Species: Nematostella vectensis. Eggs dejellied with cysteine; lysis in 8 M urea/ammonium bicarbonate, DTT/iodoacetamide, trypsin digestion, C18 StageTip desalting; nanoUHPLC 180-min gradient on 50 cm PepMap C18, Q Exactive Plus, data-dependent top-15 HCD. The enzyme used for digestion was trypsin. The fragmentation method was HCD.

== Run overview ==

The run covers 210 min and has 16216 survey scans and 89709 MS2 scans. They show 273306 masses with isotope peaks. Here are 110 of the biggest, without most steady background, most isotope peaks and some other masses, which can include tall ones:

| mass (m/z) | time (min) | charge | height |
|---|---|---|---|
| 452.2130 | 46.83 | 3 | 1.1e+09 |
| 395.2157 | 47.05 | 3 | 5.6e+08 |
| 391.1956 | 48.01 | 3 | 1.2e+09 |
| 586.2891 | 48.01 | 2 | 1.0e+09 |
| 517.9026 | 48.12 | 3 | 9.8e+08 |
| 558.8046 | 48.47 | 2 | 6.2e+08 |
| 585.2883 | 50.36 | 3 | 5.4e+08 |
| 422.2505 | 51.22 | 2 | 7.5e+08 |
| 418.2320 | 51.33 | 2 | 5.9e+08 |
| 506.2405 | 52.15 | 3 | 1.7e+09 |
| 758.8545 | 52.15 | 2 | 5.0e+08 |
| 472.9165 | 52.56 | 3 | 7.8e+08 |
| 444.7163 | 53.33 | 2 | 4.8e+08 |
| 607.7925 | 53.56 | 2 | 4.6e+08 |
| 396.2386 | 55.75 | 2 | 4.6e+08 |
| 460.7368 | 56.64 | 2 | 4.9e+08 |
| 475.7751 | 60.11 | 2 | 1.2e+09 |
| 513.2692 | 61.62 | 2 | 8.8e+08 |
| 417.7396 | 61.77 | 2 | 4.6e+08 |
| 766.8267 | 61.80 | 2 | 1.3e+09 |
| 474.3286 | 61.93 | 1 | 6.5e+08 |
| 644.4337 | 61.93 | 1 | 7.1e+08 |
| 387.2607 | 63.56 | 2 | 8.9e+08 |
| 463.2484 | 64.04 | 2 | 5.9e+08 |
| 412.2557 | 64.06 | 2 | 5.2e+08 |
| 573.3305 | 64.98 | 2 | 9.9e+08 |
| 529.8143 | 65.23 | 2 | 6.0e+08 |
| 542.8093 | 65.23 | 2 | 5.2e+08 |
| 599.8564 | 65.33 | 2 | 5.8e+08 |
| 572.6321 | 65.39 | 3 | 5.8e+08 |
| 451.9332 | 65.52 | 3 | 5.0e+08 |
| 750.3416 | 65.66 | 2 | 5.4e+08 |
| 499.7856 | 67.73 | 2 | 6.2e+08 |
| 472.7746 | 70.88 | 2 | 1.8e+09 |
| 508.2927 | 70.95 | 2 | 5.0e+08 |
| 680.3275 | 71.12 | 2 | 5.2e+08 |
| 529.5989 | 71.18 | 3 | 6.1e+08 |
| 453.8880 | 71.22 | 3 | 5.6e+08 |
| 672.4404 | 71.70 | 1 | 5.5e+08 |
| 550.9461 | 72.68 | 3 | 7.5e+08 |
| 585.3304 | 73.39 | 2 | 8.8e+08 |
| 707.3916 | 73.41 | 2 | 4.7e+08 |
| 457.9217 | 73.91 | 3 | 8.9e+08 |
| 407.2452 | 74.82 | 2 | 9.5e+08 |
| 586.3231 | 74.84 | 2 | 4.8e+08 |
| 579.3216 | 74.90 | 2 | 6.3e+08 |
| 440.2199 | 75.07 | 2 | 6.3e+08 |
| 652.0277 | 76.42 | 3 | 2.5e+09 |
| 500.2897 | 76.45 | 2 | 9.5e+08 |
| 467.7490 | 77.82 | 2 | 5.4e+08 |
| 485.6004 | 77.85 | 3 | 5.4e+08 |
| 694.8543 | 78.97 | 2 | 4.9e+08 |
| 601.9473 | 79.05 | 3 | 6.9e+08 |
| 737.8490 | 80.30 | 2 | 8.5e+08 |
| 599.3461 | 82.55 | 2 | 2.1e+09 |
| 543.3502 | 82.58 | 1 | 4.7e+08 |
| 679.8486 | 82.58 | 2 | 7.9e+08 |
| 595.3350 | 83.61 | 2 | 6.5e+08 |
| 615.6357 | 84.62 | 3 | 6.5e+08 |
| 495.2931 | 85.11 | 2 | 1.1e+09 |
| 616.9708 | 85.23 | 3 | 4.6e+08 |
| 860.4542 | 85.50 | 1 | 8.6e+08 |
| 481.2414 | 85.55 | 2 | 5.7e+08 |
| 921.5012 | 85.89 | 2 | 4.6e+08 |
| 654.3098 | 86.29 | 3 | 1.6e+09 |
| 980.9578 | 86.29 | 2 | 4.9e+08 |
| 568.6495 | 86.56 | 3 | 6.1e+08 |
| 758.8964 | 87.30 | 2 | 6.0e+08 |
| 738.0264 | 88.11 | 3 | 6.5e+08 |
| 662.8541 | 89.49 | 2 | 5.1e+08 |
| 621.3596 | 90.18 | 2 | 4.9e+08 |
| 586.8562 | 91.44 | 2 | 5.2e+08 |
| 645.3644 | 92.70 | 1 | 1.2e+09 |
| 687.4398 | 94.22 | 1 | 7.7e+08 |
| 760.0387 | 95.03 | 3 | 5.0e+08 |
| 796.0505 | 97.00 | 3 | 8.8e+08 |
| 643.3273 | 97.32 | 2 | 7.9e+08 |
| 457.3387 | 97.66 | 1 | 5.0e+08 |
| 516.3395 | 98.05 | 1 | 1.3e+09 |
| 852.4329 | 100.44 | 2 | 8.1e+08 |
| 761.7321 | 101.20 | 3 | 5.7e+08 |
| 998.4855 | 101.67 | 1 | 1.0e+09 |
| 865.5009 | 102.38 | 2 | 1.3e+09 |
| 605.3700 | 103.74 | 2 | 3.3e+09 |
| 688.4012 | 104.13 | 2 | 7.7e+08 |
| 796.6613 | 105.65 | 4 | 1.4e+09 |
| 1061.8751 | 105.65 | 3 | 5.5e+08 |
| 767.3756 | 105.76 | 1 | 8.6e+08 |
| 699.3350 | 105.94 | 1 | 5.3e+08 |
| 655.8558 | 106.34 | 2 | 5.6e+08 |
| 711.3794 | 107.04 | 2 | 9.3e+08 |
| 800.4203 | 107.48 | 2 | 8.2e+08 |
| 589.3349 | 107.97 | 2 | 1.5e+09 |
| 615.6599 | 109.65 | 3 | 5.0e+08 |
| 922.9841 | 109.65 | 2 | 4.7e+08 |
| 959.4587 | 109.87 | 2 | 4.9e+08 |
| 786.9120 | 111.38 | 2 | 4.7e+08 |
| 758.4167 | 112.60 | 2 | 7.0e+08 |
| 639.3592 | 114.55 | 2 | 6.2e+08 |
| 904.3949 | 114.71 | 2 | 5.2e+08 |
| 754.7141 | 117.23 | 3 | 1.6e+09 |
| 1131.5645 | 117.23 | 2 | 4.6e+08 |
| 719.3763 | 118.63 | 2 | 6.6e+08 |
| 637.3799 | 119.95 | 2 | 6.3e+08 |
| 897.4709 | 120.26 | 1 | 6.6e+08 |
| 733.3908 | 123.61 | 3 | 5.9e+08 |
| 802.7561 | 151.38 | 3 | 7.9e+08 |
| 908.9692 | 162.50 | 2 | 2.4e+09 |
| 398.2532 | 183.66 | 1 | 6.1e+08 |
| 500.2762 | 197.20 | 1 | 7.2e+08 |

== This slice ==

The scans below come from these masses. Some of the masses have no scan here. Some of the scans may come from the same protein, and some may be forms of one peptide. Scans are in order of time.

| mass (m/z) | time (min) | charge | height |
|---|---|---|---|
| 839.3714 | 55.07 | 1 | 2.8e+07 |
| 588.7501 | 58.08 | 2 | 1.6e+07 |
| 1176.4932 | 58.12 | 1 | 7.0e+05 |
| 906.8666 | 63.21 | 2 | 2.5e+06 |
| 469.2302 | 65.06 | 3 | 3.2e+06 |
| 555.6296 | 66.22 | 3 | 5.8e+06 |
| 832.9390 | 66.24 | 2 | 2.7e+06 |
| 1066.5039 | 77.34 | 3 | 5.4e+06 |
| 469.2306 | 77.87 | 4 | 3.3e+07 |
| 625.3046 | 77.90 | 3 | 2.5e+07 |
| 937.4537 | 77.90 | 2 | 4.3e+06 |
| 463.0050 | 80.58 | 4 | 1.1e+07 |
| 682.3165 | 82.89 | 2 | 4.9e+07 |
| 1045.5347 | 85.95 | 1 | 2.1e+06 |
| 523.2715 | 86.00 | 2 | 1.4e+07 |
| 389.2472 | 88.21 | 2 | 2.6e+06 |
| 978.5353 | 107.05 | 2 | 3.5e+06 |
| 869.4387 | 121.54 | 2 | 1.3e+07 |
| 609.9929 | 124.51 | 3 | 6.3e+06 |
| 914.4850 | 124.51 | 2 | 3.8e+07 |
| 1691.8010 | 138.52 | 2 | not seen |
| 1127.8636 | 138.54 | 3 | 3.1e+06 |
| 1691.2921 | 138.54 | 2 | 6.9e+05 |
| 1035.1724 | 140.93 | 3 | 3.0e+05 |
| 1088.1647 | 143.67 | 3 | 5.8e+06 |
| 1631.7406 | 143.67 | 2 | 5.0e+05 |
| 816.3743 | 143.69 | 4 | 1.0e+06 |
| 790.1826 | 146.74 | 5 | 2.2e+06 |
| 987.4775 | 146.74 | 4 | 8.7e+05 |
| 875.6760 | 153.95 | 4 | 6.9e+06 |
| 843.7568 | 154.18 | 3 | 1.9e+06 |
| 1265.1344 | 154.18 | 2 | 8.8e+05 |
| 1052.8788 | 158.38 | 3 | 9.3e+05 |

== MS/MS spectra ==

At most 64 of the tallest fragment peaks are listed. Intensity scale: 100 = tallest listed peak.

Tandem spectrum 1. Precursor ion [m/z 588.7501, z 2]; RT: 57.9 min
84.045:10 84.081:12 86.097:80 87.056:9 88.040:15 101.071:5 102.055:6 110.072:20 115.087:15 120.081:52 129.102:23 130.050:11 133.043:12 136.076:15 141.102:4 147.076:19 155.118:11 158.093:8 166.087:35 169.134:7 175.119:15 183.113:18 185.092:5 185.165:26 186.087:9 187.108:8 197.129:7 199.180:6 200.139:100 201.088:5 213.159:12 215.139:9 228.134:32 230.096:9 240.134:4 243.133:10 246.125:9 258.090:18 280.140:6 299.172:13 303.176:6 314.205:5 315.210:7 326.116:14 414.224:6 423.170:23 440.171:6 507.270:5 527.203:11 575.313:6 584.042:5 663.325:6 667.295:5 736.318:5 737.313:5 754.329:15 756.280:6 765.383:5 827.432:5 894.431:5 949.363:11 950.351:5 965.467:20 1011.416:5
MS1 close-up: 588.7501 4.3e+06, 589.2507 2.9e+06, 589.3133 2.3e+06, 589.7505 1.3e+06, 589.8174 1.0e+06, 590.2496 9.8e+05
Hits: {"NLAAHC[Carbamidomethyl]SPC[Carbamidomethyl]F": "99%"}
Source protein: Small ribosomal subunit protein uS17 (NEMVEDRAFT_v1g239074, A7RL80)
Peak annotations: 86.097: imm(L/I), 87.056: a1, 110.072: imm(H), 120.081: imm(F), 133.043: imm(C(cam)), 166.087: y1, 185.092: int SP, 200.139: a2, 228.134: b2, 230.096: int PC[Carbamidomethyl]-28, 258.090: int PC[Carbamidomethyl], 280.140: int AAH, 299.172: b3, 326.116: y2, 423.170: y3, 440.171: int AAHC[Carbamidomethyl], 507.270: b5, 667.295: b6, 736.318: b7-18, 737.313: b7-17, 754.329: b7, 949.363: y8, 1011.416: b9

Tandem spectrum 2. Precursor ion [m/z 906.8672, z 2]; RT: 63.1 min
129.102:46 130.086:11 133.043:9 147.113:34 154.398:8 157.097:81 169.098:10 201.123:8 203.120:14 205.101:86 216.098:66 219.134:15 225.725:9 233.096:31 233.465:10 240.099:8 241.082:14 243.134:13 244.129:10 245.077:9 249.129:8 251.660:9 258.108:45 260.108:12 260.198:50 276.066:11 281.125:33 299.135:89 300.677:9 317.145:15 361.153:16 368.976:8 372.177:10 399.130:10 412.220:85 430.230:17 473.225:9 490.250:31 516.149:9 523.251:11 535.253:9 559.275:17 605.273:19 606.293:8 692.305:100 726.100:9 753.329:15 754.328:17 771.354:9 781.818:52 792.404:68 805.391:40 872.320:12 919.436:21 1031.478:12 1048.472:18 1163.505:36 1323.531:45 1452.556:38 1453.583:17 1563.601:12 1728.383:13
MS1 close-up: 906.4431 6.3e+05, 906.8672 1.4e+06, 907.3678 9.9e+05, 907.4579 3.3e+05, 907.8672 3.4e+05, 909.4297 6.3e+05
Hits: {"TMQEC[Carbamidomethyl]DENLSDDDLK": "99%"}
Source protein: EF-hand domain-containing protein (NEMVEDRAFT_v1g236522, A7RPP0)
Peak annotations: 129.102: y1-18, 130.086: y1-17, 133.043: imm(C(cam)), 147.113: y1, 201.123: int LS, 205.101: a2, 233.096: b2, 240.099: int QE-18, 245.077: int DE, 258.108: int QE, 260.198: y2, 276.066: int C[Carbamidomethyl]D, 361.153: b3, 473.225: y4-17, 490.250: y4, 605.273: y5, 692.305: y6, 781.818: y13-18^2, 805.391: y7, 919.436: y8, 1048.472: y9, 1163.505: y10, 1323.531: y11, 1452.556: y12, 1563.601: y13-17

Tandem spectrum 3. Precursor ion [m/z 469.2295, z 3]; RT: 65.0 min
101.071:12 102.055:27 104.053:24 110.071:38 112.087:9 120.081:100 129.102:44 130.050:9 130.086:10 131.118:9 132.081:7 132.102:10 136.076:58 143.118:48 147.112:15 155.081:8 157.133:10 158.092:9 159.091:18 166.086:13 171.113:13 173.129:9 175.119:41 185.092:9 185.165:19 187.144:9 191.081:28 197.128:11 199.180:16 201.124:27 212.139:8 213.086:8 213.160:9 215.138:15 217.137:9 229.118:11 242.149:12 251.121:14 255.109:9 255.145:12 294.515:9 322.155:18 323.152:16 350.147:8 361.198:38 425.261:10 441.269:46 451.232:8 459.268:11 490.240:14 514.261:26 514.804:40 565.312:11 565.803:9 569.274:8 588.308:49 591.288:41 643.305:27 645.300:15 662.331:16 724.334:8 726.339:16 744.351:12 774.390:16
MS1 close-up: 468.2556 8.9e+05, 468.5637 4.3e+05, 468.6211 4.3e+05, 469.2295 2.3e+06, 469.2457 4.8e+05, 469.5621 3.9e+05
Hits: {"DRLEETATEWR": "99%"}
Source protein: Dystrophin (NEMVEDRAFT_v1g105253, A7S5C8)
Peak annotations: 102.055: imm(E), 112.087: imm(R-17), 158.092: y1-17, 159.091: imm(W), 175.119: y1, 255.109: b2-17, 322.155: b5^2, 323.152: y5-17^2, 361.198: y2, 490.240: y3, 514.261: b4, 591.288: y4, 643.305: b5, 645.300: y5-17, 662.331: y5, 726.339: b6-18, 744.351: b6

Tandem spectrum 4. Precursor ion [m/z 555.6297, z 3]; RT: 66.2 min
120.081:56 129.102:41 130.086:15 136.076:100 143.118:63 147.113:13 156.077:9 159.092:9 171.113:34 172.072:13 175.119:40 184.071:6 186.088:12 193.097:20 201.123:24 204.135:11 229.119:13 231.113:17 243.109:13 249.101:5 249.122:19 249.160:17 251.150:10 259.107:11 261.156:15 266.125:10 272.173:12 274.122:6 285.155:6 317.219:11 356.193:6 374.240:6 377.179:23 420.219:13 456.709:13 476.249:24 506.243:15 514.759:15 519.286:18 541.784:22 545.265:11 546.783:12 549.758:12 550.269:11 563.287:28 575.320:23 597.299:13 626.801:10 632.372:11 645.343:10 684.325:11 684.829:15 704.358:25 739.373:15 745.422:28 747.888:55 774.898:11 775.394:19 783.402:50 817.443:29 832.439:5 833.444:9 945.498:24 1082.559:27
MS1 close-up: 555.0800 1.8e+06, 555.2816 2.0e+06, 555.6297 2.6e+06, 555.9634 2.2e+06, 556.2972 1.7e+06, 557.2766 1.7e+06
Hits: {"VAGNLQHQLEVVSDR": "99%"}
Source protein: Dystrophin (NEMVEDRAFT_v1g105253, A7S5C8)
Peak annotations: 143.118: a2, 171.113: b2, 175.119: y1, 243.109: int AGN, 285.155: int GNL, 356.193: int NLQ, 377.179: y3, 476.249: y4, 541.784: y9^2, 575.320: y5, 597.299: y10-17^2, 704.358: y6, 739.373: y13-17^2, 747.888: y13^2, 774.898: y14-17^2, 775.394: y14-17^2 M+1, 783.402: y14^2, 817.443: y7, 945.498: y8, 1082.559: y9

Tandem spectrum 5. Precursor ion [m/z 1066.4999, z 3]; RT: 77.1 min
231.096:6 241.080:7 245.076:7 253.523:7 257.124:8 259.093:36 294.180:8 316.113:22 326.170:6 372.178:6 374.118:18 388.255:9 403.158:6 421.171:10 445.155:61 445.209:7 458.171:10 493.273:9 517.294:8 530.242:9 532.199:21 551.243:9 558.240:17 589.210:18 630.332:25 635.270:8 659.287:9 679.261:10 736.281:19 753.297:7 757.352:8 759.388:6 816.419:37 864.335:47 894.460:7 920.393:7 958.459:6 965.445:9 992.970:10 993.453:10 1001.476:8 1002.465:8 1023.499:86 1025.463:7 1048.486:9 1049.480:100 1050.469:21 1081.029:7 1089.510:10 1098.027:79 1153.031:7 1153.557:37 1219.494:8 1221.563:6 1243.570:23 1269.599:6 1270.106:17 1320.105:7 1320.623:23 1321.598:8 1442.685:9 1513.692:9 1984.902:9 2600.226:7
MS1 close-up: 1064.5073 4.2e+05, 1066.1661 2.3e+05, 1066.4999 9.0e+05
Hits: {"ADEEITSQQPIGGDLEAAQNQNEQHQAFK as its M+1 isotope": "75%", "ADEEITSQ[Deamidated]QPIGGDLEAAQNQNEQHQAFK": "10%", "ADEEITSQQ[Deamidated]PIGGDLEAAQNQNEQHQAFK": "10%"}
A deamidated peptide is hard to tell from a heavier isotope of the unmodified one.
Source protein: Dystrophin (NEMVEDRAFT_v1g105253, A7S5C8)
Peak annotations for the first candidate: 294.180: y2, 316.113: b3, 374.118: int DEE, 445.155: b4, 493.273: y4, 530.242: a5, 558.240: b5, 630.332: y5, 659.287: b6, 757.352: y13^2, 992.970: y18^2, 1001.476: y8, 1089.510: y20-17^2, 1098.027: y20^2, 1153.031: y21-18^2, 1153.557: y21-17^2, 1243.570: y10, 1269.599: b12, 1320.105: y24^2, 1442.685: y12, 1513.692: y13, 1984.902: y18

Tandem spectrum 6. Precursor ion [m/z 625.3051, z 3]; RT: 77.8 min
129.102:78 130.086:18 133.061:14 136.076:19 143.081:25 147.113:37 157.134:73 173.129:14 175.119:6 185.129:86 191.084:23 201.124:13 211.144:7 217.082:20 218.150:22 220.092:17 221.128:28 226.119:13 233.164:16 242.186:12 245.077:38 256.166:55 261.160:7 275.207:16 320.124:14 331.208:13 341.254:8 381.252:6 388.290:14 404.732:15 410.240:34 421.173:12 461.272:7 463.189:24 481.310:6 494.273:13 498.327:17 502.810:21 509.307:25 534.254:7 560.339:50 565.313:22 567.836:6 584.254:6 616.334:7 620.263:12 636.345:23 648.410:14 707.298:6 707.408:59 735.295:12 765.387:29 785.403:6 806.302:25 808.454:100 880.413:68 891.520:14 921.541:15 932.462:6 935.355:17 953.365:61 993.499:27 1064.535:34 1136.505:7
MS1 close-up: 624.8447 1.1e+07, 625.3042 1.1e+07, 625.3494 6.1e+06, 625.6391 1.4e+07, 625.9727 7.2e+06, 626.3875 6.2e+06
Hits: {"SMDKDGDGFITFGDLKK": "99%"}
Source protein: EF-hand domain-containing protein (NEMVEDRAFT_v1g236522, A7RPP0)
Peak annotations: 129.102: y1-18, 130.086: y1-17, 147.113: y1, 191.084: a2, 275.207: y2, 320.124: int DGF, 388.290: y3, 404.732: y7^2, 421.173: int TFGD, 461.272: y8^2, 560.339: y5, 584.254: b11^2, 707.408: y6, 735.295: b14-17^2, 806.302: b8, 808.454: y7, 921.541: y8, 935.355: b9-18, 953.365: b9

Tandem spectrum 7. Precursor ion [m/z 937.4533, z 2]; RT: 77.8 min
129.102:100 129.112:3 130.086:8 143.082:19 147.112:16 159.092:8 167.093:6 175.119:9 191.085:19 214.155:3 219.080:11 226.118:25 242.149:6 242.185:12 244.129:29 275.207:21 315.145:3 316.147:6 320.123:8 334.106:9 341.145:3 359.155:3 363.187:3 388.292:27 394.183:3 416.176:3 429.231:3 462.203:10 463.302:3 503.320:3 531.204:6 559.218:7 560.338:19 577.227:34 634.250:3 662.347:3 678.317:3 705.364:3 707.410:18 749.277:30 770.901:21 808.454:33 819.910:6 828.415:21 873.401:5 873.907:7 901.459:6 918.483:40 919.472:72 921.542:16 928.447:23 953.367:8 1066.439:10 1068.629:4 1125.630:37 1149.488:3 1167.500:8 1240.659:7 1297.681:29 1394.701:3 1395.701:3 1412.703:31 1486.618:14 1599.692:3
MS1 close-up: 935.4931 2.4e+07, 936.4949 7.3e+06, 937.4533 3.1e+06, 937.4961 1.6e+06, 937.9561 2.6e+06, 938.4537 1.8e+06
The same neutral mass as scan 6, at another charge and at about the same time. Recurring here: that scan's b9, y1, y2, y3, y5, y6, y7 and y8.
Hits: {"SMDKDGDGFITFGDLKK": "99%"}
Source protein: EF-hand domain-containing protein (NEMVEDRAFT_v1g236522, A7RPP0)
Peak annotations: 129.102: y1-18, 130.086: y1-17, 147.112: y1, 191.085: a2, 219.080: b2, 242.185: int LK, 244.129: int DK, 275.207: y2, 320.123: int DGF, 334.106: b3, 359.155: int DKD, 388.292: y3, 416.176: int DKDG, 462.203: b4, 503.320: y4, 559.218: b5-18, 560.338: y5, 577.227: b5, 634.250: b6, 707.410: y6, 749.277: b7, 770.901: y14^2, 808.454: y7, 819.910: y15-17^2, 828.415: y15^2, 921.542: y8, 928.447: precursor-18^2, 953.367: b9, 1066.439: b10, 1125.630: y10, 1149.488: b11-18, 1167.500: b11, 1240.659: y11, 1297.681: y12, 1394.701: y13-18, 1395.701: y13-18 M+1, 1412.703: y13, 1486.618: b14, 1599.692: b15

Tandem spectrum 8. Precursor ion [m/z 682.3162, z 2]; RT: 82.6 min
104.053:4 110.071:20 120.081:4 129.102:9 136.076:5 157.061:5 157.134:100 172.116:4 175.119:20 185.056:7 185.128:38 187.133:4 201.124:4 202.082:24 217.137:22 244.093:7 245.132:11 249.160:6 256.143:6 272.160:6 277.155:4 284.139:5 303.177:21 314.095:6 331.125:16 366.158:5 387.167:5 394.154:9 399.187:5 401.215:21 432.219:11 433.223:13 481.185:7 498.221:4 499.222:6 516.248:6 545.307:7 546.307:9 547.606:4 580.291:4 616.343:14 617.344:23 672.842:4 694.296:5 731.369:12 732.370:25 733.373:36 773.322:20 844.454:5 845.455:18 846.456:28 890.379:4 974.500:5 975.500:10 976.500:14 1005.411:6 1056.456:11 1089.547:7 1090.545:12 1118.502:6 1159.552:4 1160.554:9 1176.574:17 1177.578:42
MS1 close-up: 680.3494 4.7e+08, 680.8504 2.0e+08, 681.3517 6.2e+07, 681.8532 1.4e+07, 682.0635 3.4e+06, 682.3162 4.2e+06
Hits: {"MIIDADLDEDGR as its M+1 isotope": "60%"}
Source protein: EF-hand domain-containing protein (NEMVEDRAFT_v1g236522, A7RPP0), if the peptide is right
Peak annotations: 104.053: imm(M), 175.119: y1, 217.137: a2, 245.132: b2, 890.379: y8, 1005.411: y9, 1118.502: y10

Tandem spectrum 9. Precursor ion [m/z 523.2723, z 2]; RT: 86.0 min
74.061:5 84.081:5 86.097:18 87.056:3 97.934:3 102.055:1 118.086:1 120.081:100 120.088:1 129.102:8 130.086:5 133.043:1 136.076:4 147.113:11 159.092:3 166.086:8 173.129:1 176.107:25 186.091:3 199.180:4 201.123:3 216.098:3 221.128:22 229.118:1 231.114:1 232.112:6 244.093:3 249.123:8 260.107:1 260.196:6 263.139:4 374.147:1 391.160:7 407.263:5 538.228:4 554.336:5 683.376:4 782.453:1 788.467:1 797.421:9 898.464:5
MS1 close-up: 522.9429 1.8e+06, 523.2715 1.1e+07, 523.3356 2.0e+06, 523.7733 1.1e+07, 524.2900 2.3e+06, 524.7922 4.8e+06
Hits: {"FTNEFFIK": "99%"}
Source protein: Palmitoyl-protein thioesterase 1 (NEMVEDRAFT_v1g187212, A7S9F2)
Peak annotations: 74.061: imm(T), 84.081: imm(K-17), 86.097: imm(L/I), 87.056: imm(N), 102.055: imm(E), 120.081: imm(F), 129.102: y1-18, 130.086: y1-17, 147.113: y1, 216.098: int TN, 221.128: a2, 231.114: b2-18, 244.093: int NE, 249.123: b2, 260.196: y2, 391.160: int NEF, 407.263: y3, 538.228: int NEFF, 554.336: y4, 683.376: y5, 797.421: y6, 898.464: y7

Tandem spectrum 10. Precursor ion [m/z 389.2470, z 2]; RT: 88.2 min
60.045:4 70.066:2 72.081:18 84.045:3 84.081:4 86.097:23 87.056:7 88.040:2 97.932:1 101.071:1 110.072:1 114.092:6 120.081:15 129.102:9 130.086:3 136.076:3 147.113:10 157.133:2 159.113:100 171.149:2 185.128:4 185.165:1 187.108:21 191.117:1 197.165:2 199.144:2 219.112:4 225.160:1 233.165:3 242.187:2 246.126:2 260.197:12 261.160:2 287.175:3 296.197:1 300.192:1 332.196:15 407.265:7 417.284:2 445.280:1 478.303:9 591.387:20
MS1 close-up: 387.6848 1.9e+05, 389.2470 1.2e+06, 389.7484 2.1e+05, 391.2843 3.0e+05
Hits: {"SVLAFLK": "99%"}
Source protein: Nocturnin (NEMVEDRAFT_v1g246401, A7SNM0)
Peak annotations: 60.045: a1, 72.081: imm(V), 84.081: imm(K-17), 86.097: imm(L/I), 120.081: imm(F), 129.102: y1-18, 130.086: y1-17, 147.113: y1, 157.133: int LA-28, 159.113: a2, 185.128: int LA, 187.108: b2, 191.117: int AF-28, 219.112: int AF, 233.165: int FL-28, 242.187: y2-18, 260.197: y2, 261.160: int FL, 296.197: y5^2, 300.192: b3, 332.196: int LAF, 407.265: y3, 445.280: int LAFL, 478.303: y4, 591.387: y5

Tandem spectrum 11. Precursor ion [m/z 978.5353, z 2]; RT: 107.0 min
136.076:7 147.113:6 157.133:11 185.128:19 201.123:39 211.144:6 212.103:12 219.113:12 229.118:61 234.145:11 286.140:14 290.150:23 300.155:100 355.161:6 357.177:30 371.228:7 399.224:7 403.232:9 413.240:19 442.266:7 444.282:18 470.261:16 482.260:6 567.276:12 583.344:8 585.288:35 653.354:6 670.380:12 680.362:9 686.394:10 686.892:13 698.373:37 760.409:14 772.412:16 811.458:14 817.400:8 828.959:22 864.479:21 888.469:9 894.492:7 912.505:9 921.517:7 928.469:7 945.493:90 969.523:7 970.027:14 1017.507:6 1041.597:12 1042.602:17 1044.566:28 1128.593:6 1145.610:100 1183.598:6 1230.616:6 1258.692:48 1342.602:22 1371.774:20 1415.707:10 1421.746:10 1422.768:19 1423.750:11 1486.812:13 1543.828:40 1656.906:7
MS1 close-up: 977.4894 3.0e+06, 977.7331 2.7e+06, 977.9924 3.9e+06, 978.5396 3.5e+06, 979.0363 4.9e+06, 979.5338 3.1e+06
Hits: {"DIALGDLITVGQC[Carbamidomethyl]RPLSK": "99%"}
Source protein: Small ribosomal subunit protein uS17 (NEMVEDRAFT_v1g239074, A7RL80)
Peak annotations: 147.113: y1, 157.133: int IA-28, 185.128: int IA, 201.123: a2, 211.144: int PL, 229.118: b2, 234.145: y2, 286.140: int LGD, 300.155: b3, 357.177: int ALGD, 371.228: int ITVG, 399.224: int LGDL, 413.240: b4, 442.266: a5, 444.282: y4, 470.261: b5, 567.276: b6-18, 585.288: b6, 670.380: a7, 680.362: b7-18, 686.394: y12^2, 686.892: y12^2 M+1, 698.373: b7, 760.409: y6, 772.412: y14^2, 811.458: b8, 828.959: y15^2, 864.479: y16^2, 888.469: y7, 894.492: b9-18, 912.505: b9, 928.469: y8-17, 945.493: y8, 969.523: precursor-18^2, 970.027: precursor-17^2, 1044.566: y9, 1128.593: y10-17, 1145.610: y10, 1258.692: y11, 1371.774: y12, 1486.812: y13, 1543.828: y14, 1656.906: y15

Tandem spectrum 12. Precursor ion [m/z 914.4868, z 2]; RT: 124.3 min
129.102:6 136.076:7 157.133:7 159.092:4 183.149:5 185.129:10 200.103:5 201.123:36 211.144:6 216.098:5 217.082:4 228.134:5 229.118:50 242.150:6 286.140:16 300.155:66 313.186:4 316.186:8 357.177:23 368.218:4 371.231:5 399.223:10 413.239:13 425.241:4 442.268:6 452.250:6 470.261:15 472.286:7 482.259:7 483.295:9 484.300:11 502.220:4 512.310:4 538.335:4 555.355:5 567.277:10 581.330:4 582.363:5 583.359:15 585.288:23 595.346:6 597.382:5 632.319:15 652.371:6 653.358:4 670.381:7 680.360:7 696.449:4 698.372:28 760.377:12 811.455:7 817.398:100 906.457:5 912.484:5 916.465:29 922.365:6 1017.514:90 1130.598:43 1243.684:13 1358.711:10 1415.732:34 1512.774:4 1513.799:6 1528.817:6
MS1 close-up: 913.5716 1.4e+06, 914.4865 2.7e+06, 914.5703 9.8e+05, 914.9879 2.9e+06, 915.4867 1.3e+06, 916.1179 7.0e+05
Compared with scan 11, this peptide measures about 128.10 Da lighter. Shared peaks include that scan's b2, b3, b4, b5, b6, b7 and b8. Shifted by that mass: that scan's y4 to 316.186 (y3 here), y6 to 632.319 (y5 here), y7 to 760.377 (y6 here), y8 to 817.398 (y7 here), y9 to 916.465 (y8 here).
Hits: {"DIALGDLITVGQC[Carbamidomethyl]RPLS": "99%"}
Source protein: Small ribosomal subunit protein uS17 (NEMVEDRAFT_v1g239074, A7RL80)
Peak annotations: 157.133: int IA-28, 183.149: int PL-28, 185.129: int IA, 201.123: a2, 211.144: int PL, 229.118: b2, 242.150: int ALG, 286.140: int LGD, 300.155: b3, 316.186: y3, 357.177: int ALGD, 371.231: int ITVG, 399.223: int LGDL, 413.239: b4, 442.268: a5, 452.250: b5-18, 470.261: b5, 472.286: y4, 502.220: int GQC[Carbamidomethyl]R, 567.277: b6-18, 585.288: b6, 632.319: y5, 670.381: a7, 680.360: b7-18, 698.372: b7, 760.377: y6, 811.455: b8, 817.398: y7, 916.465: y8, 1017.514: y9, 1130.598: y10, 1243.684: y11, 1358.711: y12, 1415.732: y13, 1512.774: b14, 1528.817: y14

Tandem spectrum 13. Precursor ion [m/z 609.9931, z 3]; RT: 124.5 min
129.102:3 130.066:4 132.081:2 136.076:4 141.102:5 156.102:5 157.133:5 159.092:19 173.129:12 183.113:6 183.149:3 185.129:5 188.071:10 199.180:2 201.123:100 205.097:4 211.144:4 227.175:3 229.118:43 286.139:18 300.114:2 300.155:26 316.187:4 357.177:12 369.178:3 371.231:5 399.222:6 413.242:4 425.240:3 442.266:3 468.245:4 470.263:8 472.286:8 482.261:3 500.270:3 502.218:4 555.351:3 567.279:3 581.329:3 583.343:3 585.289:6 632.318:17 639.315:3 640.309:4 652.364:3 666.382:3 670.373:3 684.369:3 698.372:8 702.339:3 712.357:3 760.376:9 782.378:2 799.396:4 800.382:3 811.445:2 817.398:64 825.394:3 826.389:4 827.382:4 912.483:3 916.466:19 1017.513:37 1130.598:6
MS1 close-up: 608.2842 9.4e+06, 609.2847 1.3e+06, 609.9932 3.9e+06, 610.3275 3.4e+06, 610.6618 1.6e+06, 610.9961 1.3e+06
Same neutral mass as scan 12, at another charge and at about the same time. The peaks in common include that scan's y3, y4, y5, y6, y7, y8, y9 and y10.
Hits: {"DIALGDLITVGQC[Carbamidomethyl]RPLS": "99%"}
Source protein: Small ribosomal subunit protein uS17 (NEMVEDRAFT_v1g239074, A7RL80)
Peak annotations: 157.133: int IA-28, 183.149: int PL-28, 185.129: int IA, 199.180: int LI-28, 201.123: a2, 211.144: int PL, 227.175: int LI, 229.118: b2, 286.139: int LGD, 300.155: b3, 316.187: y3, 357.177: int ALGD, 371.231: int ITVG, 399.222: int LGDL, 413.242: b4, 442.266: a5, 470.263: b5, 472.286: y4, 502.218: int GQC[Carbamidomethyl]R, 567.279: b6-18, 585.289: b6, 632.318: y5, 670.373: a7, 698.372: b7, 760.376: y6, 817.398: y7, 916.466: y8, 1017.513: y9, 1130.598: y10

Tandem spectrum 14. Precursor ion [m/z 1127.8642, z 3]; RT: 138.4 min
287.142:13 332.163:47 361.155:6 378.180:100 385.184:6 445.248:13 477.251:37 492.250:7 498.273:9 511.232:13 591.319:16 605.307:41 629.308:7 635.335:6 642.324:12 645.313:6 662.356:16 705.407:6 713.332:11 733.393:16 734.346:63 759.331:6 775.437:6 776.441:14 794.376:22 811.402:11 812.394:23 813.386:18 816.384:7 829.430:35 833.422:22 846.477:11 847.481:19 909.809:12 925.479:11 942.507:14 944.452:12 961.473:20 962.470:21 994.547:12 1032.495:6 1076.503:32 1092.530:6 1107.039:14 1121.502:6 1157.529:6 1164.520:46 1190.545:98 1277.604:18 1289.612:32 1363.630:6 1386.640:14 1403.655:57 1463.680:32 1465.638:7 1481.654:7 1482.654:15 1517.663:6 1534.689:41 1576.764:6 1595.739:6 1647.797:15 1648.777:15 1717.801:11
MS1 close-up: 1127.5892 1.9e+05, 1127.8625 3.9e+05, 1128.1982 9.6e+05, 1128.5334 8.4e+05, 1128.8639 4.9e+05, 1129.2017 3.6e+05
Hits: {"SLMIGNNVIEDTENGFLMNVNDQVEQVC[Carbamidomethyl]AK": "99%"}
Source protein: Palmitoyl-protein thioesterase 1 (NEMVEDRAFT_v1g187212, A7S9F2)
Peak annotations: 332.163: b3, 361.155: y3-17, 378.180: y3, 385.184: int GNNV, 445.248: b4, 477.251: y4, 605.307: y5, 645.313: y11^2, 713.332: b7-17, 734.346: y6, 759.331: y13-17^2, 811.402: b8-18, 812.394: b8-17, 816.384: y7-17, 829.430: b8, 833.422: y7, 925.479: b9-17, 942.507: b9, 944.452: y8-17, 961.473: y8, 962.470: y8 M+1, 1076.503: y9, 1190.545: y10, 1289.612: y11, 1386.640: y12-17, 1403.655: y12, 1517.663: y13-17, 1534.689: y13, 1647.797: y14

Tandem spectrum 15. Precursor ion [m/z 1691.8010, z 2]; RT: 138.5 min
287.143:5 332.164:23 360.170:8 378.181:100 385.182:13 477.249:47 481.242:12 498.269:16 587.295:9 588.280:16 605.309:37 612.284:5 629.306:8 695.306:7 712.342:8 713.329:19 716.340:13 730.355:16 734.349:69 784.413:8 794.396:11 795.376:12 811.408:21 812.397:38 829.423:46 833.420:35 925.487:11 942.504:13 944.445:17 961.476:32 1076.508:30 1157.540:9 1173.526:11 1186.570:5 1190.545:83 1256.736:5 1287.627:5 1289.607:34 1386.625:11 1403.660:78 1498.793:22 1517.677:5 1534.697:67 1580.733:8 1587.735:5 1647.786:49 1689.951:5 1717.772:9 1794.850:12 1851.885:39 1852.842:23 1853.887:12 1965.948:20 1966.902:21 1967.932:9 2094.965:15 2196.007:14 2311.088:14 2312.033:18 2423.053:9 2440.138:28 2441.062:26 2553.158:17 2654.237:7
Hits: {"SLMIGNNVIEDTENGFLMNVNDQVEQVC[Carbamidomethyl]AK as its M+1 isotope": "60%", "SLMIGNNVIEDTEN[Deamidated]GFLMNVNDQVEQVC[Carbamidomethyl]AK": "40%"}
A deamidated peptide is hard to tell from a heavier isotope of the unmodified one.
Source protein: Palmitoyl-protein thioesterase 1 (NEMVEDRAFT_v1g187212, A7S9F2)
Peak annotations for the first candidate: 332.164: b3, 360.170: y3-18, 378.181: y3, 385.182: int GNNV, 477.249: y4, 588.280: y5-17, 605.309: y5, 712.342: b7-18, 713.329: b7-17, 716.340: y6-18, 730.355: b7, 734.349: y6, 811.408: b8-18, 812.397: b8-17, 829.423: b8, 833.420: y7, 925.487: b9-17, 942.504: b9, 944.445: y8-17, 961.476: y8, 1076.508: y9, 1173.526: y10-17, 1186.570: b11, 1190.545: y10, 1287.627: b12, 1289.607: y11, 1386.625: y12-17, 1403.660: y12, 1517.677: y13-17, 1534.697: y13, 1587.735: b15, 1647.786: y14, 1717.772: b16-17, 1794.850: y15, 1851.885: y16, 2094.965: y18, 2196.007: y19, 2423.053: y21-17, 2553.158: y22

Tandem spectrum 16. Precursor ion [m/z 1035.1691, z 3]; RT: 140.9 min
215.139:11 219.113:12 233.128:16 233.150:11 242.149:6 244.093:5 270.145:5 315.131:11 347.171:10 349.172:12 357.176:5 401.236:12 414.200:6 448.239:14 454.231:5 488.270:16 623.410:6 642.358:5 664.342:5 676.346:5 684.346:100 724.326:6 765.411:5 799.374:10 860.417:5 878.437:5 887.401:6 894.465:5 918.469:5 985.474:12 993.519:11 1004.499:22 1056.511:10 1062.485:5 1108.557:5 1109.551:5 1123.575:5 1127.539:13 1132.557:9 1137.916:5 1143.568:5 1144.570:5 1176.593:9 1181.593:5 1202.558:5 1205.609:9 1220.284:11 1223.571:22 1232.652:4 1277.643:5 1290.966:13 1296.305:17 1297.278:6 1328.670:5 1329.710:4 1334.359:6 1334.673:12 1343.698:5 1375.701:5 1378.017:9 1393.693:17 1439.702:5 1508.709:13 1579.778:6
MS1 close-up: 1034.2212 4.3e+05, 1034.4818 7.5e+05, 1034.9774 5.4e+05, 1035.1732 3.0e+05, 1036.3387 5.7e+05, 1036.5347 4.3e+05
Hits: {"Q[Deamidated]NALQDAYADVDTGSIQALAASVDPPWER as its M+1 isotope": "40%", "QNALQDAYADVDTGSIQALAASVDPPWER as its M+2 isotope": "30%", "QN[Deamidated]ALQDAYADVDTGSIQALAASVDPPWER as its M+1 isotope": "20%"}
A deamidated peptide is hard to tell from a heavier isotope of the unmodified one.
Source protein: Dystrophin (NEMVEDRAFT_v1g105253, A7S5C8)
Peak annotations for the first candidate: 244.093: b2, 315.131: b3, 357.176: int LQD, 684.346: y5, 724.326: b7-18, 799.374: y6, 985.474: y8, 1056.511: y9, 1127.539: y10

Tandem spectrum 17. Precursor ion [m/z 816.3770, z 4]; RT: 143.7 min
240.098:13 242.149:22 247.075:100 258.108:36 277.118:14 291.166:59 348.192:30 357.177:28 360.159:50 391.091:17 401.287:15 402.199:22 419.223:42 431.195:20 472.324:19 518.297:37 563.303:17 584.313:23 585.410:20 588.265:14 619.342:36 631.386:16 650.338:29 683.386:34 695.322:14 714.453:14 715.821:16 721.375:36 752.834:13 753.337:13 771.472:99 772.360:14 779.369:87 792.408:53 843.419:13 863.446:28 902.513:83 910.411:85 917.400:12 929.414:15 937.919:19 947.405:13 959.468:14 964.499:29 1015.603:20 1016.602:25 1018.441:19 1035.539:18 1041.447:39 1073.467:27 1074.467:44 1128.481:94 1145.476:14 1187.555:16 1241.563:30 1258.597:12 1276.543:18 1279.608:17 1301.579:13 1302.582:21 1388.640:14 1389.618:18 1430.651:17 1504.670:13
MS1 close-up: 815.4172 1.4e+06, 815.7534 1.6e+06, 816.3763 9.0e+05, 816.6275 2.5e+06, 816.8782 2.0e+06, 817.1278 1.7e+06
Hits: {"DMIASADKDASGNIDLQEFLSMMC[Carbamidomethyl]TVQSGK": "99%"}
Source protein: EF-hand domain-containing protein (NEMVEDRAFT_v1g236522, A7RPP0)
Peak annotations: 240.098: int QE-18, 242.149: int LQ, 247.075: b2, 258.108: int QE, 277.118: int EF, 291.166: y3, 348.192: int FLS, 357.177: int DLQ, 360.159: b3, 402.199: y4-17, 419.223: y4, 431.195: b4, 518.297: y5, 619.342: y6, 695.322: b14^2, 752.834: b15^2, 753.337: b15^2 M+1, 779.369: y7, 910.411: y8, 929.414: b9-18, 937.919: b18^2, 947.405: b9, 1018.441: b10, 1041.447: y9, 1128.481: y10, 1145.476: b12-17, 1241.563: y11, 1276.543: b13, 1388.640: y12, 1389.618: b14, 1504.670: b15

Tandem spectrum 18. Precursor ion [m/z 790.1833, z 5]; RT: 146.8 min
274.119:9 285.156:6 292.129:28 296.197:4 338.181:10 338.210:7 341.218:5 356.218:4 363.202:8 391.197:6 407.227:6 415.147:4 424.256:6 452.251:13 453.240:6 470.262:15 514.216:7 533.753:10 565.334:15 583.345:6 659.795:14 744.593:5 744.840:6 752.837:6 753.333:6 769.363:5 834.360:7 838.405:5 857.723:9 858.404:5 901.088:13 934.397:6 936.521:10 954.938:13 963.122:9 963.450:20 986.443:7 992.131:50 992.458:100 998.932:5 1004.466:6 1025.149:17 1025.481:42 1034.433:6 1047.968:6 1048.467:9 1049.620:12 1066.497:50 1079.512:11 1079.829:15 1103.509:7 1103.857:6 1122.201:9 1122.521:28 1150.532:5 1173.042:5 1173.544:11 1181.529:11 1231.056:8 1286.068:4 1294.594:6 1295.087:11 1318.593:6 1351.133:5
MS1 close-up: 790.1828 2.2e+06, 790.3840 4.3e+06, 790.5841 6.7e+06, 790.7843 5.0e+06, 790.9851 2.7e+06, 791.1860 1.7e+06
Hits: {"ELLNIGAYVSWIQDHLVQAEYWHDPMNEKEYR": "99%"}
Source protein: Palmitoyl-protein thioesterase 1 (NEMVEDRAFT_v1g187212, A7S9F2)
Peak annotations: 274.119: int SW, 285.156: int NIG, 292.129: int GAY, 338.181: y2, 338.210: b3-18, 341.218: int LLN, 356.218: b3, 391.197: int GAYV, 452.251: b4-18, 453.240: b4-17, 470.262: b4, 533.753: y8^2, 565.334: b5-18, 583.345: b5, 659.795: y10^2, 752.837: y11^2, 753.333: y11^2 M+1, 834.360: y12^2, 838.405: y6, 901.088: y21^3, 934.397: y14^2, 963.122: y22^3, 963.450: y22^3 M+1, 992.131: y23^3, 992.458: y23^3 M+1, 1025.149: y24^3, 1025.481: y24^3 M+1, 1047.968: y16^2, 1048.467: y16^2 M+1, 1066.497: y8, 1079.512: y25^3, 1122.201: y27^3, 1173.042: y18^2, 1173.544: y18^2 M+1, 1181.529: y9, 1286.068: y20-17^2, 1294.594: y20^2, 1295.087: y20^2 M+1, 1318.593: y10, 1351.133: y21^2

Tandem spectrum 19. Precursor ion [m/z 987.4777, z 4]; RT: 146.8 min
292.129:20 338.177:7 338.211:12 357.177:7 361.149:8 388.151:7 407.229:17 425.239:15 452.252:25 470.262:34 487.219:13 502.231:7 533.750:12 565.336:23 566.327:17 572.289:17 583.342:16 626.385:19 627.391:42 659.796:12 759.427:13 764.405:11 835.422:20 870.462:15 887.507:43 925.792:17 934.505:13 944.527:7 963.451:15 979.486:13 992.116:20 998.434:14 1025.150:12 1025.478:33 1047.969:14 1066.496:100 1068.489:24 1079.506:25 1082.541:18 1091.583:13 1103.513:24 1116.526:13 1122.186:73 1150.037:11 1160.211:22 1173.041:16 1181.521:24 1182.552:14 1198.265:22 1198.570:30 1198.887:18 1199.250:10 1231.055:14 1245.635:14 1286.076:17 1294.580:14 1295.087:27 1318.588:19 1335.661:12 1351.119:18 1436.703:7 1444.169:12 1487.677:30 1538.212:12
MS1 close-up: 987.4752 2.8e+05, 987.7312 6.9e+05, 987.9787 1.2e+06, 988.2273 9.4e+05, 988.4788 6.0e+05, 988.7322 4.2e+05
The same neutral mass as scan 18, at another charge and at about the same time. Recurring here: scan 18's y16^2, y18^2, y20^2, y21^2, y23^3, y24^3, y25^3 and y27^3.
Hits: {"ELLNIGAYVSWIQDHLVQAEYWHDPMNEKEYR": "99%"}
Source protein: Palmitoyl-protein thioesterase 1 (NEMVEDRAFT_v1g187212, A7S9F2)
Peak annotations: 292.129: int GAY, 338.177: y2, 338.211: b3-18, 357.177: int IQD, 452.252: b4-18, 470.262: b4, 502.231: y11^3, 533.750: y8^2, 565.336: b5-18, 566.327: b5-17, 583.342: b5, 659.796: y10^2, 992.116: y23^3, 998.434: y15^2, 1025.150: y24^3, 1025.478: y24^3 M+1, 1047.969: y16^2, 1066.496: y8, 1079.506: y25^3, 1122.186: y27^3, 1173.041: y18^2, 1181.521: y9, 1286.076: y20-17^2, 1294.580: y20^2, 1295.087: y20^2 M+1, 1318.588: y10, 1351.119: y21^2, 1444.169: y22^2, 1487.677: y23^2

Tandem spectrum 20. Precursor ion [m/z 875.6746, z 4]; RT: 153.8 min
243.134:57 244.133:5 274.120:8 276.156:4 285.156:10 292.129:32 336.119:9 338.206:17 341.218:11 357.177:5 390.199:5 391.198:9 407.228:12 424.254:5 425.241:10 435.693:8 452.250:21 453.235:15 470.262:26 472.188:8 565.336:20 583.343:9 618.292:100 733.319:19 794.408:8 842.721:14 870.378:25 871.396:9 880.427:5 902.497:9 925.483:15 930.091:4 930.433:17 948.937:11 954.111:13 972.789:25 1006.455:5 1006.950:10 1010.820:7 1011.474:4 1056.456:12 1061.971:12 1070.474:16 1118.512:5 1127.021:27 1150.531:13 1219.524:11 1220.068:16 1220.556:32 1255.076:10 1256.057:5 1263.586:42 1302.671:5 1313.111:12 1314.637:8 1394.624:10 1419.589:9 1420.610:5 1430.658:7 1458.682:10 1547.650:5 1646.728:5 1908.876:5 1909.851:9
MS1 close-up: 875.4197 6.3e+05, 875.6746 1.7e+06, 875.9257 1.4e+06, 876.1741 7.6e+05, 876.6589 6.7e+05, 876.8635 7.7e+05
Hits: {"ELLNIGAYVSWIQDHLVQAEYWHDPMNEK as its M+1 isotope": "99%"}
Source protein: Palmitoyl-protein thioesterase 1 (NEMVEDRAFT_v1g187212, A7S9F2)
Peak annotations: 243.134: b2, 274.120: int SW, 276.156: y2, 285.156: int NIG, 292.129: int GAY, 338.206: b3-18, 341.218: int LLN, 357.177: int IQD, 390.199: y3, 391.198: int GAYV, 435.693: y7^2, 452.250: b4-18, 453.235: b4-17, 470.262: b4, 472.188: int PMNE, 565.336: b5-18, 583.343: b5, 618.292: y5, 733.319: y6, 842.721: y20^3, 870.378: y7, 871.396: y14-18^2, 930.091: y22^3, 930.433: y22^3 M+1, 948.937: y15^2, 972.789: y24^3, 1006.455: y16^2, 1006.950: y16^2 M+1, 1056.456: y8, 1061.971: y17-17^2, 1070.474: y17^2, 1118.512: y18-17^2, 1127.021: y18^2, 1219.524: y9, 1220.068: y19^2, 1255.076: y20-17^2, 1263.586: y20^2, 1313.111: y21^2, 1394.624: y22^2, 1419.589: y11, 1458.682: y24^2, 1547.650: y12, 1646.728: y13

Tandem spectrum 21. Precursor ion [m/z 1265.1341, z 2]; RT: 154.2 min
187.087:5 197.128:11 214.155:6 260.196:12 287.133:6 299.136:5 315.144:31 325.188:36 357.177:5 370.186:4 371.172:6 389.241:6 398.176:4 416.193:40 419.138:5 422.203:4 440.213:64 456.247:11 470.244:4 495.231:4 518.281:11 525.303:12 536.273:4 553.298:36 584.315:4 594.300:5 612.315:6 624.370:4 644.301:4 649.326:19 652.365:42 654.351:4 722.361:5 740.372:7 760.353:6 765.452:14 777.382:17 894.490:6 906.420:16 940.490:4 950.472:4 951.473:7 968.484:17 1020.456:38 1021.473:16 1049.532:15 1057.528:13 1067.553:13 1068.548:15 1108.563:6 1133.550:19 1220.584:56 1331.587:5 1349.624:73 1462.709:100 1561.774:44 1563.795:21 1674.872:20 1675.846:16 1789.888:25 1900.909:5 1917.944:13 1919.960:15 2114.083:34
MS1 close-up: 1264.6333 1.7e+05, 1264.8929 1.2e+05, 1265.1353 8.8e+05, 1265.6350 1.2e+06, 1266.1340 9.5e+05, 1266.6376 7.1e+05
Hits: {"AGWTPVQDLVIESLNEQMEELK": "99%"}
Source protein: Dystrophin (NEMVEDRAFT_v1g105253, A7S5C8)
Peak annotations: 197.128: int PV, 260.196: y2, 315.144: b3, 325.188: int PVQ, 357.177: int QDL, 389.241: y3, 416.193: b4, 440.213: int PVQD, 456.247: int VQDL, 495.231: b5-18, 518.281: y4, 553.298: int PVQDL, 584.315: a6, 594.300: b6-18, 612.315: b6, 649.326: y5, 652.365: int PVQDLV, 722.361: b7-18, 740.372: b7, 760.353: y6-17, 777.382: y6, 906.420: y7, 940.490: a9, 950.472: b9-18, 968.484: b9, 1020.456: y8, 1049.532: b10-18, 1057.528: y18^2, 1067.553: b10, 1068.548: b10 M+1, 1133.550: y9, 1220.584: y10, 1349.624: y11, 1462.709: y12, 1561.774: y13, 1674.872: y14, 1789.888: y15, 1900.909: y16-17, 1917.944: y16, 2114.083: y18

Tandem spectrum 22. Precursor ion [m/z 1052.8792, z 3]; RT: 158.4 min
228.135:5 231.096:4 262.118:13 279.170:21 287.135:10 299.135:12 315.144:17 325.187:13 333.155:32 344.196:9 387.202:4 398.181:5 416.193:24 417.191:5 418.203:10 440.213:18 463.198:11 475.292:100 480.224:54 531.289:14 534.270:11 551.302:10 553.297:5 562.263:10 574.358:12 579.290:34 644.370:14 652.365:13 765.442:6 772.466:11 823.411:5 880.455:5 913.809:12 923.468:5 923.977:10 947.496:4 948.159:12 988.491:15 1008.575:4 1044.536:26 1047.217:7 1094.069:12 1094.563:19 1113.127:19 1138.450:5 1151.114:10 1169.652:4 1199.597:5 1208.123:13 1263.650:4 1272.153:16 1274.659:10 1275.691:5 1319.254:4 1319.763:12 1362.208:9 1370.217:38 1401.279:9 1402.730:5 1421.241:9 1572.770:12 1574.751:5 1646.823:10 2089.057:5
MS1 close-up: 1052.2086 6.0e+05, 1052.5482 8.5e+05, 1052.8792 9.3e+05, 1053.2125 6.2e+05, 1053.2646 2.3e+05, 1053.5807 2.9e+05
Hits: {"AGWTPVQDLVIESLNEQMEELKLLQDR as its M+2 isotope": "99%"}
Source protein: Dystrophin (NEMVEDRAFT_v1g105253, A7S5C8)
Peak annotations: 315.144: b3, 325.187: int PVQ, 398.181: b4-18, 416.193: b4, 418.203: y3, 440.213: int PVQD, 531.289: y4, 553.297: int PVQDL, 644.370: y5, 652.365: int PVQDLV, 772.466: y6, 823.411: y13^2, 923.468: y15^2, 923.977: y15^2 M+1, 947.496: y24^3, 1044.536: y17^2, 1094.069: y18^2, 1094.563: y18^2 M+1, 1199.597: y20-17^2, 1208.123: y20^2, 1263.650: y21-17^2, 1272.153: y21^2, 1274.659: y10, 1370.217: y23^2, 1402.730: y11

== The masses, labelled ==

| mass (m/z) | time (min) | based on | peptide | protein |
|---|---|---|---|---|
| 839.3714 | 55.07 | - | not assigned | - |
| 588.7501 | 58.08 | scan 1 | NLAAHC[Carbamidomethyl]SPC[Carbamidomethyl]F | Small ribosomal subunit protein uS17 (A7RL80) |
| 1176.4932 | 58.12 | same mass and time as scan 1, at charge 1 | NLAAHC[Carbamidomethyl]SPC[Carbamidomethyl]F | Small ribosomal subunit protein uS17 (A7RL80) |
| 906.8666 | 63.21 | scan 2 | TMQEC[Carbamidomethyl]DENLSDDDLK | EF-hand domain-containing protein (A7RPP0) |
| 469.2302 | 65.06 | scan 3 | DRLEETATEWR | Dystrophin (A7S5C8) |
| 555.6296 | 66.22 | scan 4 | VAGNLQHQLEVVSDR | Dystrophin (A7S5C8) |
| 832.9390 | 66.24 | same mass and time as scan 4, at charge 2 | VAGNLQHQLEVVSDR | Dystrophin (A7S5C8) |
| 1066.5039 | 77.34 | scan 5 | ADEEITSQQPIGGDLEAAQNQNEQHQAFK as its M+1 isotope (uncertain) | Dystrophin (A7S5C8) |
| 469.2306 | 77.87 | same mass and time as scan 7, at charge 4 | SMDKDGDGFITFGDLKK | EF-hand domain-containing protein (A7RPP0) |
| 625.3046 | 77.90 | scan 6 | SMDKDGDGFITFGDLKK | EF-hand domain-containing protein (A7RPP0) |
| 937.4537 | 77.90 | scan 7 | SMDKDGDGFITFGDLKK | EF-hand domain-containing protein (A7RPP0) |
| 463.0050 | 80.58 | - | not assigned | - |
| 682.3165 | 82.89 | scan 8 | MIIDADLDEDGR as its M+1 isotope (uncertain) | EF-hand domain-containing protein (A7RPP0), if the peptide is right |
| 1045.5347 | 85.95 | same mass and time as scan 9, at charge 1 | FTNEFFIK | Palmitoyl-protein thioesterase 1 (A7S9F2) |
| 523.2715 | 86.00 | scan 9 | FTNEFFIK | Palmitoyl-protein thioesterase 1 (A7S9F2) |
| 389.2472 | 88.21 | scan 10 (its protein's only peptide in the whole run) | SVLAFLK | Nocturnin (A7SNM0) (rests on one peptide) |
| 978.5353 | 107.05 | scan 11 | DIALGDLITVGQC[Carbamidomethyl]RPLSK | Small ribosomal subunit protein uS17 (A7RL80) |
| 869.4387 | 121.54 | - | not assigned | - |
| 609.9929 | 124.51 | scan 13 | DIALGDLITVGQC[Carbamidomethyl]RPLS | Small ribosomal subunit protein uS17 (A7RL80) |
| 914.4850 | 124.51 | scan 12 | DIALGDLITVGQC[Carbamidomethyl]RPLS | Small ribosomal subunit protein uS17 (A7RL80) |
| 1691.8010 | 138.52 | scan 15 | SLMIGNNVIEDTENGFLMNVNDQVEQVC[Carbamidomethyl]AK as its M+1 isotope (uncertain) | Palmitoyl-protein thioesterase 1 (A7S9F2) |
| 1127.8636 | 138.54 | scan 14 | SLMIGNNVIEDTENGFLMNVNDQVEQVC[Carbamidomethyl]AK | Palmitoyl-protein thioesterase 1 (A7S9F2) |
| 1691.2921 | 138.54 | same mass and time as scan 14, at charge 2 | SLMIGNNVIEDTENGFLMNVNDQVEQVC[Carbamidomethyl]AK | Palmitoyl-protein thioesterase 1 (A7S9F2) |
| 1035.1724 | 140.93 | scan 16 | Q[Deamidated]NALQDAYADVDTGSIQALAASVDPPWER as its M+1 isotope (uncertain) | Dystrophin (A7S5C8) |
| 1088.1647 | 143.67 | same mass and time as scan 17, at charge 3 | DMIASADKDASGNIDLQEFLSMMC[Carbamidomethyl]TVQSGK | EF-hand domain-containing protein (A7RPP0) |
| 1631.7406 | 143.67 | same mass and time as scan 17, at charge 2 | DMIASADKDASGNIDLQEFLSMMC[Carbamidomethyl]TVQSGK | EF-hand domain-containing protein (A7RPP0) |
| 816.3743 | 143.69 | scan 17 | DMIASADKDASGNIDLQEFLSMMC[Carbamidomethyl]TVQSGK | EF-hand domain-containing protein (A7RPP0) |
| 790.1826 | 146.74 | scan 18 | ELLNIGAYVSWIQDHLVQAEYWHDPMNEKEYR | Palmitoyl-protein thioesterase 1 (A7S9F2) |
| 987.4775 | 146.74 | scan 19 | ELLNIGAYVSWIQDHLVQAEYWHDPMNEKEYR | Palmitoyl-protein thioesterase 1 (A7S9F2) |
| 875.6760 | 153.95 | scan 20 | ELLNIGAYVSWIQDHLVQAEYWHDPMNEK as its M+1 isotope | Palmitoyl-protein thioesterase 1 (A7S9F2) |
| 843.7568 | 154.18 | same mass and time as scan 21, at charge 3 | AGWTPVQDLVIESLNEQMEELK | Dystrophin (A7S5C8) |
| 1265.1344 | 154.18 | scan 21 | AGWTPVQDLVIESLNEQMEELK | Dystrophin (A7S5C8) |
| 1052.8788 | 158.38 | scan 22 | AGWTPVQDLVIESLNEQMEELKLLQDR as its M+2 isotope | Dystrophin (A7S5C8) |

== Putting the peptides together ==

- Scans 1, 11, 12 and 13: 3 peptides of Small ribosomal subunit protein uS17 (NEMVEDRAFT_v1g239074, A7RL80). These scans cover residues 106-115 and 117-134 of its 159 residues.
- Scans 2, 6, 7 and 17: 3 peptides of EF-hand domain-containing protein (NEMVEDRAFT_v1g236522, A7RPP0). These scans cover residues 51-80 and 90-121 of its 148 residues. Scan 8 may belong here too.
- Scans 3, 4, 5, 16, 21 and 22: 6 peptides of Dystrophin (NEMVEDRAFT_v1g105253, A7S5C8). These scans cover residues 59-69, 85-113, 154-168, 212-238 and 289-317 of its 852 residues.
- Scans 9, 14, 15, 18, 19 and 20: 4 peptides of Palmitoyl-protein thioesterase 1 (NEMVEDRAFT_v1g187212, A7S9F2). These scans cover residues 29-58, 125-156 and 252-259 of its 266 residues.